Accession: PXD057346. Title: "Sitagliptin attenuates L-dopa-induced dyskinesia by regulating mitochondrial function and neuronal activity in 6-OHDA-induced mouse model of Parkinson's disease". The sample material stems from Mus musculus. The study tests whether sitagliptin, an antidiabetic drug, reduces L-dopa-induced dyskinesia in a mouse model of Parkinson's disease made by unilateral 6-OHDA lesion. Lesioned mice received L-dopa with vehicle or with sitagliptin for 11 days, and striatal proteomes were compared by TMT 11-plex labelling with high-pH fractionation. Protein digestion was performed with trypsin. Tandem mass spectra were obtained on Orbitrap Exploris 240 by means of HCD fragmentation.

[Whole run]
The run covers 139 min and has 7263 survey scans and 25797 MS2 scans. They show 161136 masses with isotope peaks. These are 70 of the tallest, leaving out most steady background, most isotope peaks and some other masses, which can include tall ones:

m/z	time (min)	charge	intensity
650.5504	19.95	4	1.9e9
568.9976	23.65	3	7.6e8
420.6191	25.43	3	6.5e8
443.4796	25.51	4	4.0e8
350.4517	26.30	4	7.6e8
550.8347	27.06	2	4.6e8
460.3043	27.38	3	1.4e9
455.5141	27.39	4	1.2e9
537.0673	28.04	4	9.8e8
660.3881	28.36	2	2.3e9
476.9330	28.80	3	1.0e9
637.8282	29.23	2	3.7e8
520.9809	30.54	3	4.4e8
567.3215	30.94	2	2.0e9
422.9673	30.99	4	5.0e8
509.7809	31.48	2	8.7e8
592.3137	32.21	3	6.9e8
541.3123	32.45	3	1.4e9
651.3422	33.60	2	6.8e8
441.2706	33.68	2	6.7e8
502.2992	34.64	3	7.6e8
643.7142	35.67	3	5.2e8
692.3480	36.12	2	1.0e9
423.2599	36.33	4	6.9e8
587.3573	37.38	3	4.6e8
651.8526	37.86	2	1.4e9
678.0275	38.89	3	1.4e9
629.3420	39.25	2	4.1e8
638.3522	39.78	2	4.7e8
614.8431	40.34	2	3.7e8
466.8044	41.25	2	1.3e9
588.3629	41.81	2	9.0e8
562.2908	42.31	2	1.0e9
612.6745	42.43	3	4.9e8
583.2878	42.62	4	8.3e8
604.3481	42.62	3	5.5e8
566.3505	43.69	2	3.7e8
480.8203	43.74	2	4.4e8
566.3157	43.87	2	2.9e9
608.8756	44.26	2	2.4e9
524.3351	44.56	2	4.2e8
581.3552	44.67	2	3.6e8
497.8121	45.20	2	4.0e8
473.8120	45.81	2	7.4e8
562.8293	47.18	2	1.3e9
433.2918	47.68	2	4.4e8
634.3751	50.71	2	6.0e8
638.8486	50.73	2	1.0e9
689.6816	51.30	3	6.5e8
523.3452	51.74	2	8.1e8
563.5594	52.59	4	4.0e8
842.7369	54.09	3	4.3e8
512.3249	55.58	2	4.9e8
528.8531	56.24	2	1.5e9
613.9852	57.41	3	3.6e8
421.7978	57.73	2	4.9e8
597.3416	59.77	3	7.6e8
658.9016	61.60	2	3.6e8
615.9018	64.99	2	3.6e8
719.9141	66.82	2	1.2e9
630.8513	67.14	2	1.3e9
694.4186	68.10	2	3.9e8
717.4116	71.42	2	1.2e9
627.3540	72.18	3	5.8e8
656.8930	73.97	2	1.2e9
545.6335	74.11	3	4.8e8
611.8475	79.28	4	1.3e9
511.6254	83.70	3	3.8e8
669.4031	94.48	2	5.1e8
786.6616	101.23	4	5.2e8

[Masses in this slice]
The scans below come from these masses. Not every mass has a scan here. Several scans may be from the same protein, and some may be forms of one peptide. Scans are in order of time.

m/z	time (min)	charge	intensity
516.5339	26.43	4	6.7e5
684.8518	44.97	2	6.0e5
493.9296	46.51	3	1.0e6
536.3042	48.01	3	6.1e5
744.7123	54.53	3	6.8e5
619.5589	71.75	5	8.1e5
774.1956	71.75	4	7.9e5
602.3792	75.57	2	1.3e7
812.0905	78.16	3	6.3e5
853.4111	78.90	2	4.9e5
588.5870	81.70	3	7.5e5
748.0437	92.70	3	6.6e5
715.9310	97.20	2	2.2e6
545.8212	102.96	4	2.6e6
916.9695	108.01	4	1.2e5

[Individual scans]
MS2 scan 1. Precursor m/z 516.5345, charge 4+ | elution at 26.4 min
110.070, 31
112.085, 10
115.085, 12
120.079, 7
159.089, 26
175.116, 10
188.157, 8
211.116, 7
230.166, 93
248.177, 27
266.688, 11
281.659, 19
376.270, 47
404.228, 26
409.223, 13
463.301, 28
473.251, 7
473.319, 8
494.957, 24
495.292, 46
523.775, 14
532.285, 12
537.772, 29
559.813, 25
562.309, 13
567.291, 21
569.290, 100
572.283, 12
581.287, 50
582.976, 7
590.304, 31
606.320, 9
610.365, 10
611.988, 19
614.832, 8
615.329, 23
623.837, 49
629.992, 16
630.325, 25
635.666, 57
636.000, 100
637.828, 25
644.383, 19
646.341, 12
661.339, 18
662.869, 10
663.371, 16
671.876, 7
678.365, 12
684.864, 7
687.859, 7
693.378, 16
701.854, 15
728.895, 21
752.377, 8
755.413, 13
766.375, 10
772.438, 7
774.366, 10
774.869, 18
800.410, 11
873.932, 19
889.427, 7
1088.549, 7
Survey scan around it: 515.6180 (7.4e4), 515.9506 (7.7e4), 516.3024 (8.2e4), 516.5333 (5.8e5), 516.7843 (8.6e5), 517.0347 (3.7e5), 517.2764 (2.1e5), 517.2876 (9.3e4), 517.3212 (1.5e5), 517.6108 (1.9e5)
Candidate: [TMT6plex]-SSWARQESLQERK[TMT6plex]
How sure: near certain
Source protein: Lipid droplet-regulating VLDL assembly factor AUP1 (Aup1, P70295)
Identified fragments: 230.166: tag ion, 581.287: b8(2+), 623.837: y8(2+), 376.270: y1, 495.292: y6(2+), 590.304: b3, 537.772: b7(2+), 404.228: b2, 159.089: imm(W), 637.828: b9(2+), 559.813: y7(2+), 615.329: y8-NH3(2+), 728.895: y10-NH3(2+), 644.383: y3-NH3, 661.339: b4, 693.378: y9-NH3(2+), 701.854: b10(2+), 409.223: b5(2+), 562.309: a3, 572.283: b8-H2O(2+), 266.688: y2(2+), 800.410: b5-NH3, 766.375: b11(2+), 112.085: imm(R-NH3), 614.832: y8-H2O(2+), 772.438: y4-NH3, 473.251: b6(2+), 582.976: y12(3+)

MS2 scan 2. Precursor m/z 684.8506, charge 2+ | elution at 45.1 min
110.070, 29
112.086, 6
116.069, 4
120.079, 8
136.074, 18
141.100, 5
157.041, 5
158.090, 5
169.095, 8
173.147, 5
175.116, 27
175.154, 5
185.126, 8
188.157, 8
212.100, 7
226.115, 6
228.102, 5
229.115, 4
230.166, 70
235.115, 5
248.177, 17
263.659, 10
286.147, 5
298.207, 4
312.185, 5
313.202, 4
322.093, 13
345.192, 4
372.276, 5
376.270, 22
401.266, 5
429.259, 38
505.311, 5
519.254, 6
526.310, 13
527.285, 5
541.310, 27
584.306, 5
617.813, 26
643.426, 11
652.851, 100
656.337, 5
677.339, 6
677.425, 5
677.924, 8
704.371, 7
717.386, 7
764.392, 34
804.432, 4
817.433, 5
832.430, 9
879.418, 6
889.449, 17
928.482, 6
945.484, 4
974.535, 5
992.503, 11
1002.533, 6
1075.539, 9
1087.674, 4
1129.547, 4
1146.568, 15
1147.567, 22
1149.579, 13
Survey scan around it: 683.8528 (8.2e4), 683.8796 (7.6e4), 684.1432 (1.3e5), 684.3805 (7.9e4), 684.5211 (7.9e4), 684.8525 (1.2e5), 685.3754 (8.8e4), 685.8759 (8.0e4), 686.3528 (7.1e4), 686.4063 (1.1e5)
Candidate: [TMT6plex]-M[Oxidation]LDYQGLQR
How sure: very likely
Source protein: Galactocerebrosidase (Galc, P54818)
Identified fragments: 764.392: y6, 175.116: y1, 136.074: imm(Y), 992.503: y8, 879.418: y7, 112.086: imm(R-NH3), 286.147: y2-NH3, 584.306: y5-NH3, 158.090: y1-NH3

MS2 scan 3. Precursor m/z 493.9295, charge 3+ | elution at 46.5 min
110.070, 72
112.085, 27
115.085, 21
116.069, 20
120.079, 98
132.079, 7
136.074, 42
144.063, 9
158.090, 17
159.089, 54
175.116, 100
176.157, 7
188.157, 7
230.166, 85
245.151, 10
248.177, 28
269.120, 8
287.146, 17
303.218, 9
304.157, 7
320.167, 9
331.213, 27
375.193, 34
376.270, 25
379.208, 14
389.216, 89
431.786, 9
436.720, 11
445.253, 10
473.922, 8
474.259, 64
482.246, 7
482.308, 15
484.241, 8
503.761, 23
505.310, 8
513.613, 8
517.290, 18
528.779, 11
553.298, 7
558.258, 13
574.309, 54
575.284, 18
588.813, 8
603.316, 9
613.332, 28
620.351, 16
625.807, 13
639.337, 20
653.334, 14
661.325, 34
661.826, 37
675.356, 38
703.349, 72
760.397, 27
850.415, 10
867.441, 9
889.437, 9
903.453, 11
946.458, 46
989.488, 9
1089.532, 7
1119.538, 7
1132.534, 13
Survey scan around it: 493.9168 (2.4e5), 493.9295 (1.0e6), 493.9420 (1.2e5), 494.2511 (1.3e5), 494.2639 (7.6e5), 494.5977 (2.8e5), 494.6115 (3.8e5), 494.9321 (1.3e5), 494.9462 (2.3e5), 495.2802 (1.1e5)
Candidate: [TMT6plex]-TWGEFRVAER
How sure: near certain
Source protein: Branched-chain-amino-acid aminotransferase, mitochondrial (Bcat2, O35855)
Identified fragments: 175.116: y1, 120.079: imm(F), 389.216: y6(2+), 230.166: tag ion, 703.349: b4, 474.259: y4, 574.309: b3, 159.089: imm(W), 946.458: y8-NH3, 675.356: a4, 375.193: y3, 613.332: y5-NH3, 760.397: y6-NH3, 112.085: imm(R-NH3), 331.213: b1, 503.761: b6(2+), 517.290: b2, 575.284: y9(2+), 158.090: y1-NH3, 653.334: b9(2+), 1132.534: y9-NH3, 850.415: b5, 889.437: y7-NH3, 303.218: a1, 989.488: b6-NH3, 588.813: b8(2+), 553.298: b7(2+), 482.246: y8(2+), 304.157: y2

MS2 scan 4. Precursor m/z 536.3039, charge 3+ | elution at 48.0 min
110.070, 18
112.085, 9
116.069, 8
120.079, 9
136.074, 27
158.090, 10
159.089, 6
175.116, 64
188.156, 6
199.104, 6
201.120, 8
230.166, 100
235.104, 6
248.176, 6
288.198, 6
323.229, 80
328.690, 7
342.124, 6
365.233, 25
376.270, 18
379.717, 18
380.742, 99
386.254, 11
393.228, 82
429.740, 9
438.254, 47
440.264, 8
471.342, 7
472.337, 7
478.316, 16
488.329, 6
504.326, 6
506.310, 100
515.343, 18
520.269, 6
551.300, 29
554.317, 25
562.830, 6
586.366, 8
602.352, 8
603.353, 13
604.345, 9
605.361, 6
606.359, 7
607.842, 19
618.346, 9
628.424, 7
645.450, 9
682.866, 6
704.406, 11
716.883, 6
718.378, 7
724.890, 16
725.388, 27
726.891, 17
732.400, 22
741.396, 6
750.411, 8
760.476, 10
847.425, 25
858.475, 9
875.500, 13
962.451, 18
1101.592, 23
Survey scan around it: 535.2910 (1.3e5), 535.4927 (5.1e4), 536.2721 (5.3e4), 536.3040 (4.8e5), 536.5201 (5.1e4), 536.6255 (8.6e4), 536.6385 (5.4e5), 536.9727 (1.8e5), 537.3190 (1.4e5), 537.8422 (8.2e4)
Candidate: [TMT6plex]-YLPEN[Deamidated]DLK[TMT6plex]R
How sure: near certain
Source protein: Serine/threonine-protein phosphatase 6 catalytic subunit (Ppp6c, Q9CQR6)
Identified fragments: 506.310: b2, 230.166: tag ion, 380.742: y4(2+), 393.228: b1, 323.229: y3(2+), 175.116: y1, 438.254: y5(2+), 551.300: y7(2+), 136.074: imm(Y), 847.425: b5, 365.233: a1, 1101.592: y7, 732.400: b4, 607.842: y8(2+), 515.343: y2-NH3, 962.451: b6, 478.316: a2, 875.500: y5, 704.406: a4, 158.090: y1-NH3, 760.476: y4, 858.475: y5-NH3, 112.085: imm(R-NH3), 645.450: y3, 429.740: y5-NH3(2+), 586.366: internal-DLK[TMT6plex], 471.342: internal-LK[TMT6plex], 628.424: y3-NH3, 342.124: internal-PEN[Deamidated]

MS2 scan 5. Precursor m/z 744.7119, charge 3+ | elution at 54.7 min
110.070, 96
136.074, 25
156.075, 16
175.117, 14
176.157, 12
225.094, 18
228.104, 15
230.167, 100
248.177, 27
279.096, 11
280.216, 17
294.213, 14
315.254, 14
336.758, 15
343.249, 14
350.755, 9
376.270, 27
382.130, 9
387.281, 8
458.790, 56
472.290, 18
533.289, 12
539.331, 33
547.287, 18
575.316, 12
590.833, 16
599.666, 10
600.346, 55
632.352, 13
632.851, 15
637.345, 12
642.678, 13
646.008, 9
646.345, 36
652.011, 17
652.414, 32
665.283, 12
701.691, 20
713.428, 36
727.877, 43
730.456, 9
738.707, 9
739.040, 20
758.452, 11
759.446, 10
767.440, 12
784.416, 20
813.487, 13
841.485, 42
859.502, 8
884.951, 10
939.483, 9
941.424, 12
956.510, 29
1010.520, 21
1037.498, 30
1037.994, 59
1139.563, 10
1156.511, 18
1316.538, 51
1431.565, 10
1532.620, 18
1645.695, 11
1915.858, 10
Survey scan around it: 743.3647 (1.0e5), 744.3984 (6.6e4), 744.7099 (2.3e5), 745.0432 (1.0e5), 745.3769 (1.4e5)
Candidate: [TMT6plex]-K[TMT6plex]ITDC[Carbamidomethyl]SQYLRTEME
How sure: near certain
Source protein: WD repeat-containing protein 19 (Wdr19, Q3UGF1)
Identified fragments: 230.167: tag ion, 458.790: b4(2+), 1316.538: y10, 727.877: b8(2+), 646.345: b7(2+), 136.074: imm(Y), 784.416: b9(2+), 739.040: precursor-H2O(3+)+i, 1156.511: y9, 1532.620: y12, 294.213: b1(2+), 941.424: y7, 637.345: b7-H2O(2+), 665.283: y5, 279.096: y2, 1645.695: y13, 1431.565: y11, 738.707: precursor-H2O(3+), 350.755: b2(2+)

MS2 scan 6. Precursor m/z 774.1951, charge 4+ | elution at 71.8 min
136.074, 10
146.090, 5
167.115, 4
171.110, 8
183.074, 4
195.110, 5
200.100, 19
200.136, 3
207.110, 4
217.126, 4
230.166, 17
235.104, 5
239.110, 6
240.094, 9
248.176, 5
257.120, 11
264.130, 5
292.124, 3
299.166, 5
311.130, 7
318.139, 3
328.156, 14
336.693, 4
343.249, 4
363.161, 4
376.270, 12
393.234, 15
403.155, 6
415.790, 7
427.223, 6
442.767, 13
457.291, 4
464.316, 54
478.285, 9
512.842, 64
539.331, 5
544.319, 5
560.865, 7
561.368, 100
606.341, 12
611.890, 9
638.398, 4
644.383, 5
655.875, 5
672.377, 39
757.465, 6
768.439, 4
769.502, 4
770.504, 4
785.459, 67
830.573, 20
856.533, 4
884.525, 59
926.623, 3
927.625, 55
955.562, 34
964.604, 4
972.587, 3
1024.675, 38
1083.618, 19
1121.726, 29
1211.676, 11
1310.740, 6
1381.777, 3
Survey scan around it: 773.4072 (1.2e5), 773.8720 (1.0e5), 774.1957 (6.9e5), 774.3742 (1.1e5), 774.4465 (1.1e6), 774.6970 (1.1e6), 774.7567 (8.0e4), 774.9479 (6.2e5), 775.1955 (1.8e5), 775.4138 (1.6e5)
Candidate: [TMT6plex]-INSQLVAQQVAQQYATPPPPK[TMT6plex]K[TMT6plex]
How sure: near certain
Source protein: RING1 and YY1-binding protein (Rybp, Q8CCI5)
Identified fragments: 561.368: y6(2+), 785.459: b5, 512.842: y5(2+), 884.525: b6, 927.625: y4, 464.316: y4(2+), 672.377: b4, 1024.675: y5, 955.562: b7, 1121.726: y6, 830.573: y3, 1083.618: b8, 200.100: internal-AQ, 230.166: tag ion, 328.156: internal-AQQ, 376.270: y1, 257.120: internal-QQ, 1211.676: b9, 136.074: imm(Y), 611.890: y7(2+), 171.110: internal-VA, 415.790: y3(2+), 1310.740: b10, 427.223: internal-VAQQ, 757.465: a5, 235.104: internal-YA, 195.110: internal-PP, 644.383: a4, 544.319: b3, 299.166: internal-VAQ, 264.130: internal-QY-CO, 856.533: a6, 768.439: b5-NH3, 638.398: y8-H2O(2+), 343.249: b1, 207.110: internal-YA-CO, 363.161: internal-QYA, 457.291: b2, 167.115: internal-PP-CO, 292.124: internal-QY, 1381.777: b11

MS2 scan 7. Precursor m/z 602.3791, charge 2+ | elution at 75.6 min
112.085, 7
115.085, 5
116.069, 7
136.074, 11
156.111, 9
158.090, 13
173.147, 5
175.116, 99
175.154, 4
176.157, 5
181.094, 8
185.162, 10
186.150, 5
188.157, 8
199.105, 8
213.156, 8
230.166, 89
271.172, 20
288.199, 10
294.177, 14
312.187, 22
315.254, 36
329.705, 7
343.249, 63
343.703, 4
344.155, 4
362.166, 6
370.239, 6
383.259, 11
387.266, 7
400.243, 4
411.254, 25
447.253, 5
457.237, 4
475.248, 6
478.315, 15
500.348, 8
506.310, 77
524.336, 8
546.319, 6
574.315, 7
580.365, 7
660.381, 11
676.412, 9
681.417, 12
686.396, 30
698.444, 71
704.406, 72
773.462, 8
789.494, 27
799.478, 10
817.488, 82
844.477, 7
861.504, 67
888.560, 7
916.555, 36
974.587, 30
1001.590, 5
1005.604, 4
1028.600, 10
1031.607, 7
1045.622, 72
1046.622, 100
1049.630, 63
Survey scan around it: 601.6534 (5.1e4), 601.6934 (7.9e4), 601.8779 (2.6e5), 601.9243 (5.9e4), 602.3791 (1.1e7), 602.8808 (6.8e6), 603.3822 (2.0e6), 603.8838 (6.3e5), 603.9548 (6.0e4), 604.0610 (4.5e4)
Candidate: [TMT6plex]-LYPTLVIR
How sure: near certain
Source protein: Elongator complex protein 3 (Elp3, Q9CZX0)
Identified fragments: 175.116: y1, 230.166: tag ion, 817.488: b5, 506.310: b2, 704.406: b4, 698.444: y6, 861.504: y7, 343.249: b1, 916.555: b6, 315.254: a1, 686.396: b4-H2O, 789.494: a5, 411.254: internal-PTLV, 312.187: internal-PTL, 271.172: y2-NH3, 478.315: a2, 294.177: internal-PTL-H2O, 158.090: y1-NH3, 681.417: y6-NH3, 136.074: imm(Y), 799.478: b5-H2O, 185.162: internal-LV-CO, 288.199: y2, 676.412: a4, 199.105: internal-PT, 213.156: internal-LV, 181.094: internal-PT-H2O, 524.336: internal-PTLVI, 500.348: y4, 888.560: a6, 844.477: y7-NH3, 387.266: y3, 112.085: imm(R-NH3), 362.166: internal-YPT, 475.248: internal-YPTL, 370.239: y3-NH3, 344.155: internal-YPT-H2O

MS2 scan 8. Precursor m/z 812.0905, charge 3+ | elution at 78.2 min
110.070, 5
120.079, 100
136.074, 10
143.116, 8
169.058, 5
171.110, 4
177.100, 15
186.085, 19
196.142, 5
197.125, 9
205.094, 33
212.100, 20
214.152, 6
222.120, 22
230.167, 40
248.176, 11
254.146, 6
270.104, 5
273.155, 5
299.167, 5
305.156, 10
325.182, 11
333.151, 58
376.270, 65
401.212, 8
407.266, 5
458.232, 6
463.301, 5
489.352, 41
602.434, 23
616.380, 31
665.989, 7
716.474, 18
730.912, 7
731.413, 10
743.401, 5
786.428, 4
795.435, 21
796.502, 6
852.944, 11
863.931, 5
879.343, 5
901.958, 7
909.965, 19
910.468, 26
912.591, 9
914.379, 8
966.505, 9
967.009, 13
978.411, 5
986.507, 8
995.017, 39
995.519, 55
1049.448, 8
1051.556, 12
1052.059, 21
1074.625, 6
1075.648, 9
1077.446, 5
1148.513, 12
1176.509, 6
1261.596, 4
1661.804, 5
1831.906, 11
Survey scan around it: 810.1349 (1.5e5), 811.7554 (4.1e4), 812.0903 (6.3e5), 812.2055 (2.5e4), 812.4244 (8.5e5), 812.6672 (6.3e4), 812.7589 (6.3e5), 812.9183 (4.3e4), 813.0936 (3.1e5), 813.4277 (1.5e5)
Candidate: FGQLGLNDENDRYVPNLLK[TMT6plex]
How sure: near certain
Source protein: Probable E3 ubiquitin-protein ligase HERC4 (Herc4, Q6PAV2)
Identified fragments: 120.079: imm(F), 376.270: y1, 333.151: b3, 995.519: y15(2+)+i, 489.352: y2, 230.167: tag ion, 995.017: y15(2+), 205.094: b2, 616.380: y8(2+), 910.468: y13(2+)+i, 602.434: y3, 795.435: y11(2+), 1052.059: y16(2+)+i, 212.100: internal-PN, 909.965: y13(2+), 186.085: internal-GQ, 716.474: y4, 177.100: a2, 967.009: y14(2+)+i, 1051.556: y16(2+), 325.182: internal-PNL, 852.944: y12(2+), 305.156: a3, 731.413: y10(2+)+i, 136.074: imm(Y), 912.591: y6, 197.125: internal-VP, 1075.648: y7, 966.505: y14(2+), 986.507: y15-NH3(2+), 143.116: internal-LG-CO, 730.912: y10(2+), 796.502: y5-NH3, 299.167: internal-GQL, 407.266: y5(2+), 786.428: y11-H2O(2+), 171.110: internal-LG

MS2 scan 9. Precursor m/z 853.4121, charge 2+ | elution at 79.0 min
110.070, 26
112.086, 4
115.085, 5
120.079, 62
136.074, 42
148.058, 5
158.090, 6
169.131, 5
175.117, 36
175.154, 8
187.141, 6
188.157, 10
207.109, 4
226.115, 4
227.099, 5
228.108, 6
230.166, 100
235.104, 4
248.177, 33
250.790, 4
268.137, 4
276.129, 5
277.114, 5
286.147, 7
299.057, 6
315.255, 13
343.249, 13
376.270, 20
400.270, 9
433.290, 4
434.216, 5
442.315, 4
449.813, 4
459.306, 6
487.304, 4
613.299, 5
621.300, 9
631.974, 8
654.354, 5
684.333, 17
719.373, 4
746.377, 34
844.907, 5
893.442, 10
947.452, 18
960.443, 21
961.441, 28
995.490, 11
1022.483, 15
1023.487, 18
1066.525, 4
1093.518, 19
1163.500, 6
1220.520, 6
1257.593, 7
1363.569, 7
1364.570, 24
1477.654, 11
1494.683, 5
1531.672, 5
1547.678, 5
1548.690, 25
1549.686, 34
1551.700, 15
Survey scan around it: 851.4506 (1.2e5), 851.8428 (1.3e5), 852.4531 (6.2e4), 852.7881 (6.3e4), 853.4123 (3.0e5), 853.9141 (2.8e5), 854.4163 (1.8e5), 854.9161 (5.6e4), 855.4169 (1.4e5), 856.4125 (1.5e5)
Candidate: [TMT6plex]-LGSGSDFEAYFQR
How sure: near certain
Source protein: N-acetylated-alpha-linked acidic dipeptidase 2 (Naalad2, Q9CZR2)
Identified fragments: 230.166: tag ion, 120.079: imm(F), 136.074: imm(Y), 175.117: y1, 746.377: b6, 960.443: y7, 1093.518: b9, 1023.487: b8+i, 684.333: y5, 1022.483: b8, 343.249: b1, 315.255: a1, 893.442: b7, 400.270: b2, 286.147: y2-NH3, 1363.569: y12, 459.306: a3, 158.090: y1-NH3, 613.299: y4, 487.304: b3, 112.086: imm(R-NH3)

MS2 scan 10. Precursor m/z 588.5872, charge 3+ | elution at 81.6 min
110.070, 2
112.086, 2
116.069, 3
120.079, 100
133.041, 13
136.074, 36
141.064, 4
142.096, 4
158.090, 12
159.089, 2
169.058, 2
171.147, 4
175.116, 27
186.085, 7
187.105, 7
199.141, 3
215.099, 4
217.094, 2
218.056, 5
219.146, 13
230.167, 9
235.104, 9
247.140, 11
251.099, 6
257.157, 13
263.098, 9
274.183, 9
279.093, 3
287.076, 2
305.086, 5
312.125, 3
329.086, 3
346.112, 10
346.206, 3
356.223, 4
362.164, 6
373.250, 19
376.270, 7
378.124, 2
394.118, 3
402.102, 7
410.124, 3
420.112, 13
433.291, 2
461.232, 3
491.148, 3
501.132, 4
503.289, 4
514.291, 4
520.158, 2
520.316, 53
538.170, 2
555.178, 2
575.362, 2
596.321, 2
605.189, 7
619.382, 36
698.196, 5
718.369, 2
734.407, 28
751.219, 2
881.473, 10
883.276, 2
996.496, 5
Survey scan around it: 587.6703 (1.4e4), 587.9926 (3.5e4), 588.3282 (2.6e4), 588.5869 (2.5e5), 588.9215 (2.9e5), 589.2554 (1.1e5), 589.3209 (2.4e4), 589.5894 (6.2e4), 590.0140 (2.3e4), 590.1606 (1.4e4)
Candidate: NAC[Carbamidomethyl]GSDYDFDVFVVR
How sure: near certain
Source protein: NADH dehydrogenase [ubiquinone] flavoprotein 1, mitochondrial (Ndufv1, Q91YT0)
Identified fragments: 120.079: imm(F), 520.316: y4, 136.074: imm(Y), 619.382: y5, 734.407: y6, 175.116: y1, 373.250: y3, 219.146: internal-VF-CO, 257.157: y2-NH3, 420.112: internal-C[Carbamidomethyl]GSD, 133.041: imm(C(cam)), 158.090: a2, 247.140: internal-VF, 346.112: b3, 881.473: y7, 235.104: internal-DF-CO, 263.098: internal-DF, 274.183: y2, 186.085: b2, 605.189: b6, 187.105: internal-DV-CO, 362.164: internal-FDV, 251.099: internal-DY-CO, 996.496: y8, 305.086: internal-C[Carbamidomethyl]GS, 218.056: internal-C[Carbamidomethyl]G, 215.099: internal-DV, 171.147: internal-VV-CO, 503.289: y4-NH3, 356.223: y3-NH3, 461.232: internal-DVFV, 329.086: b3-NH3, 394.118: internal-DYD, 346.206: internal-VFV, 279.093: internal-DY, 199.141: internal-VV, 751.219: b7-NH3, 287.076: internal-C[Carbamidomethyl]GS-H2O, 112.086: imm(R-NH3), 378.124: internal-DFD, 883.276: b8, 169.058: b2-NH3

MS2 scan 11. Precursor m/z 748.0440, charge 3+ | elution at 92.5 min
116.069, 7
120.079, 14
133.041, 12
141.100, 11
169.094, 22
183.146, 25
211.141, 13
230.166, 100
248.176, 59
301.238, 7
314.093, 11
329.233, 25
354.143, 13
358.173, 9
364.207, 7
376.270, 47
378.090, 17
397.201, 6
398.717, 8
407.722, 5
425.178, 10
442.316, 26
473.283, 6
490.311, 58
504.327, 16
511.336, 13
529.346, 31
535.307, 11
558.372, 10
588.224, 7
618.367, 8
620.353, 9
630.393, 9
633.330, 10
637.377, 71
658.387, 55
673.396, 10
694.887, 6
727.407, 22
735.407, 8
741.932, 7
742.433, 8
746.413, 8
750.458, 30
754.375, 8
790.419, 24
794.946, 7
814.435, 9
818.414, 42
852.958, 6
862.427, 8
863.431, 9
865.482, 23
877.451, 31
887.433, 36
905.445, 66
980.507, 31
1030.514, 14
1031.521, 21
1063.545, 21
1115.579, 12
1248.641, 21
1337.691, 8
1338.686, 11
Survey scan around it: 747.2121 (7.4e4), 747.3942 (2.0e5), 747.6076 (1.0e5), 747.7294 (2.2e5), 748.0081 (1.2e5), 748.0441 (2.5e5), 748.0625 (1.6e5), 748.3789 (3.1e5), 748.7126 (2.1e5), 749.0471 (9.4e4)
Candidate: [TMT6plex]-VLSEC[Carbamidomethyl]SPLM[Oxidation]N[Deamidated]DIFNK[TMT6plex]
How sure: near certain
Source protein: Coatomer subunit beta (Copb1, Q9JIF7)
Identified fragments: 230.166: tag ion, 637.377: y3, 905.445: b6, 490.311: y2, 658.387: b4, 376.270: y1, 818.414: b5, 887.433: b6-H2O, 529.346: b3, 877.451: a6, 980.507: y6, 750.458: y4, 442.316: b2, 329.233: b1, 183.146: internal-PL-CO, 790.419: a5, 865.482: y5, 1063.545: y7-CH4SO, 378.090: internal-M[Oxidation]N[Deamidated]D, 120.079: imm(F), 511.336: b3-H2O, 211.141: internal-PL, 1115.579: b8, 133.041: imm(C(cam)), 630.393: a4, 358.173: internal-PLM[Oxidation], 620.353: y3-NH3, 588.224: internal-PLM[Oxidation]N[Deamidated]D, 301.238: a1, 473.283: y2-NH3

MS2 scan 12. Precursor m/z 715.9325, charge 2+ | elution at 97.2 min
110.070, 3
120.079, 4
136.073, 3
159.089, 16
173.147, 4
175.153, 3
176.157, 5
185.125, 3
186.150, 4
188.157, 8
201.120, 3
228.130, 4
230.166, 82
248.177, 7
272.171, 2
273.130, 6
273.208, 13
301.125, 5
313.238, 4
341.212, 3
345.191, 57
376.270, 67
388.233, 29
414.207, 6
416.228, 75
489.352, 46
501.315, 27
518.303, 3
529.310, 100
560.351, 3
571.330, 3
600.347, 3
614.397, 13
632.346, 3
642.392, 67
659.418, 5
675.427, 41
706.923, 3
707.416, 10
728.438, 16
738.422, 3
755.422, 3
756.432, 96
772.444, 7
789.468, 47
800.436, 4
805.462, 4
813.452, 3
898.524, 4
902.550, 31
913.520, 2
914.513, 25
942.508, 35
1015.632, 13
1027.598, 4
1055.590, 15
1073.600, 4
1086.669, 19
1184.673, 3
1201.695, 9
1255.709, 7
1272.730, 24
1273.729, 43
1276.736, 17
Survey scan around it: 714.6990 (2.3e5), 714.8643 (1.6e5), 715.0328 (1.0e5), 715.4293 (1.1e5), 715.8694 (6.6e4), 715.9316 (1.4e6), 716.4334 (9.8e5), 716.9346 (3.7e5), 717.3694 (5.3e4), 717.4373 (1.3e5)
Candidate: [TMT6plex]-DALLNWLK[TMT6plex]
How sure: near certain
Source protein: Phosphatidylinositol 4,5-bisphosphate 3-kinase catalytic subunit beta isoform (Pik3cb, Q8BTI9) (or a close relative)
Identified fragments: 529.310: b3, 756.432: b5, 230.166: tag ion, 416.228: b2, 376.270: y1, 642.392: b4, 345.191: b1, 789.468: y4, 489.352: y2, 675.427: y3, 942.508: b6, 902.550: y5, 388.233: a2, 501.315: a3, 914.513: a6, 1086.669: y7, 159.089: imm(W), 728.438: a5, 1055.590: b7, 614.397: a4, 1015.632: y6, 707.416: precursor-NH3(2+), 772.444: y4-NH3, 273.130: internal-NW-CO, 414.207: internal-LNW, 301.125: internal-NW, 1027.598: a7, 228.130: internal-LN, 185.125: internal-AL, 341.212: internal-LLN, 706.923: precursor-H2O(2+), 738.422: b5-H2O

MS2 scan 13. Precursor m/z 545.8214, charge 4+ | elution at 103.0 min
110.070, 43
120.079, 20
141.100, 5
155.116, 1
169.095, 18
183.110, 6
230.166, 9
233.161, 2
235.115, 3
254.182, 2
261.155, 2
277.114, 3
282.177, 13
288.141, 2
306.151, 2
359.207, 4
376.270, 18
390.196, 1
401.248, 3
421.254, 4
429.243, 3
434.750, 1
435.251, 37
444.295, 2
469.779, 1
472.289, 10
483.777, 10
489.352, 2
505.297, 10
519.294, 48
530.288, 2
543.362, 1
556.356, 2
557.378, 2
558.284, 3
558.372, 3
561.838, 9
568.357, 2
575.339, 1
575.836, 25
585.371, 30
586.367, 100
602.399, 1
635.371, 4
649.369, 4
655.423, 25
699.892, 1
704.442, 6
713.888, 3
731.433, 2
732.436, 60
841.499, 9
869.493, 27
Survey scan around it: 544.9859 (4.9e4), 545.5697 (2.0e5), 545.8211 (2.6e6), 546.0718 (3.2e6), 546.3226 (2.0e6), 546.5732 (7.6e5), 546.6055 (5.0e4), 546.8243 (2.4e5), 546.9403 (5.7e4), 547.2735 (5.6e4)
Candidate: [TMT6plex]-ELLFHPALFEVPS[Dehydrated]LK[TMT6plex]
How sure: very likely
Source protein: Nuclear receptor-binding protein (Nrbp1, Q99J45)
Identified fragments: 732.436: b4, 519.294: b7(2+), 110.070: imm(H), 435.251: b5(2+), 585.371: b3, 869.493: b5, 575.836: b8(2+), 655.423: y4, 120.079: imm(F), 169.095: internal-PA, 376.270: y1, 282.177: internal-PAL, 472.289: b2, 483.777: b6(2+), 841.499: a5, 230.166: tag ion, 183.110: internal-S[Dehydrated]L, 704.442: a4, 141.100: internal-PA-CO, 359.207: b1, 649.369: b9(2+), 429.243: internal-PALF, 713.888: b10(2+), 558.284: internal-PALFE, 558.372: y3, 277.114: internal-FE, 235.115: internal-HP, 557.378: a3, 489.352: y2, 306.151: internal-HPA, 261.155: internal-LF, 233.161: internal-LF-CO, 444.295: a2, 155.116: internal-S[Dehydrated]L-CO, 390.196: internal-LFE

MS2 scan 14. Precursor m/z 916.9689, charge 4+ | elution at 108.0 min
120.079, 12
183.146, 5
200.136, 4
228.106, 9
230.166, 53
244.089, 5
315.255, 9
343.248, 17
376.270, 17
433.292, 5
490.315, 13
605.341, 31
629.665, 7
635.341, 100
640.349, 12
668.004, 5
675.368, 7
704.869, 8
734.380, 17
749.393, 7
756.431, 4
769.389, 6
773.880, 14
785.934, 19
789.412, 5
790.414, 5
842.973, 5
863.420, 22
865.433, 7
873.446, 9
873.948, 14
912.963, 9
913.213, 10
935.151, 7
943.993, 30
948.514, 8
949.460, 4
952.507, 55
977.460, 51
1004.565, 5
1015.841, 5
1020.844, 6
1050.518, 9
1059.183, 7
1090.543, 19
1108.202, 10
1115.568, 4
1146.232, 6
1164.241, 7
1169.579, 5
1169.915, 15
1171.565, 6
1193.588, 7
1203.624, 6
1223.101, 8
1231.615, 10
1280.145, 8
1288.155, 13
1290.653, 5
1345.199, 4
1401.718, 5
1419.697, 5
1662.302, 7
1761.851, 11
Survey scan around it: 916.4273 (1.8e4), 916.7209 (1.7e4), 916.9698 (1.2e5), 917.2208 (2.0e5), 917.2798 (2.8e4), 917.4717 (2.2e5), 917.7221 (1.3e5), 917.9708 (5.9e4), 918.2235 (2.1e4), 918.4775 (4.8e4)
Candidate: [TMT6plex]-IFDEENILSELNDPLREEIVNFNC[Carbamidomethyl]RK[TMT6plex]
How sure: near certain
Source protein: Potassium/sodium hyperpolarization-activated cyclic nucleotide-gated channel 1 (Hcn1, O88704)
Identified fragments: 635.341: y13(3+), 952.507: y13(2+), 230.166: tag ion, 977.460: b6, 605.341: b3, 943.993: y13-NH3(2+), 863.420: b5, 1090.543: b7, 376.270: y1, 343.248: b1, 734.380: b4, 490.315: b2, 1288.155: y19(2+), 120.079: imm(F), 640.349: y8(2+), 1761.851: b13, 1231.615: y18(2+), 1108.202: y25(3+), 315.255: a1, 1050.518: y6-NH3, 704.869: y9(2+), 1223.101: y18-NH3(2+), 675.368: y3-NH3, 1059.183: y24(3+), 1193.588: b18(2+), 749.393: y16(3+), 1203.624: b8, 1020.844: y23(3+), 769.389: y10(2+), 1419.697: b10, 244.089: internal-EN, 790.414: y4-NH3+i, 1401.718: y21(2+), 1290.653: b9, 789.412: y4-NH3, 949.460: a6

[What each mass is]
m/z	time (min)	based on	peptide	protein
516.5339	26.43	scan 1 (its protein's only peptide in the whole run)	[TMT6plex]-SSWARQESLQERK[TMT6plex]	Aup1 (rests on one peptide)
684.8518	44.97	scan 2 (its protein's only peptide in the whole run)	[TMT6plex]-M[Oxidation]LDYQGLQR	Galc (rests on one peptide)
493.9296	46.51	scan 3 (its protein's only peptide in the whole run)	[TMT6plex]-TWGEFRVAER	Bcat2 (rests on one peptide)
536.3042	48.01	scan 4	[TMT6plex]-YLPEN[Deamidated]DLK[TMT6plex]R	Ppp6c
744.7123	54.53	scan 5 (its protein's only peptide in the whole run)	[TMT6plex]-K[TMT6plex]ITDC[Carbamidomethyl]SQYLRTEME	Wdr19 (rests on one peptide)
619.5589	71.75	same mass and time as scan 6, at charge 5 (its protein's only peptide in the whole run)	[TMT6plex]-INSQLVAQQVAQQYATPPPPK[TMT6plex]K[TMT6plex]	Rybp (rests on one peptide)
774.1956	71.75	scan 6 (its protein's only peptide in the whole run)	[TMT6plex]-INSQLVAQQVAQQYATPPPPK[TMT6plex]K[TMT6plex]	Rybp (rests on one peptide)
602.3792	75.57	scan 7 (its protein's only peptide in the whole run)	[TMT6plex]-LYPTLVIR	Elp3 (rests on one peptide)
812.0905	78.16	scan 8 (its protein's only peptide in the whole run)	FGQLGLNDENDRYVPNLLK[TMT6plex]	Herc4 (rests on one peptide)
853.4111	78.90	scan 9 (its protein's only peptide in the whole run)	[TMT6plex]-LGSGSDFEAYFQR	Naalad2 (rests on one peptide)
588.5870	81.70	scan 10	NAC[Carbamidomethyl]GSDYDFDVFVVR	Ndufv1
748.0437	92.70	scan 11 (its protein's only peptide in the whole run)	[TMT6plex]-VLSEC[Carbamidomethyl]SPLM[Oxidation]N[Deamidated]DIFNK[TMT6plex]	Copb1 (rests on one peptide)
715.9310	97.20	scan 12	[TMT6plex]-DALLNWLK[TMT6plex]	Pik3cb (or a close relative)
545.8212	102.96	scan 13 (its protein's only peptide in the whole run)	[TMT6plex]-ELLFHPALFEVPS[Dehydrated]LK[TMT6plex]	Nrbp1 (rests on one peptide)
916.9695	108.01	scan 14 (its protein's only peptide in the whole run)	[TMT6plex]-IFDEENILSELNDPLREEIVNFNC[Carbamidomethyl]RK[TMT6plex]	Hcn1 (rests on one peptide)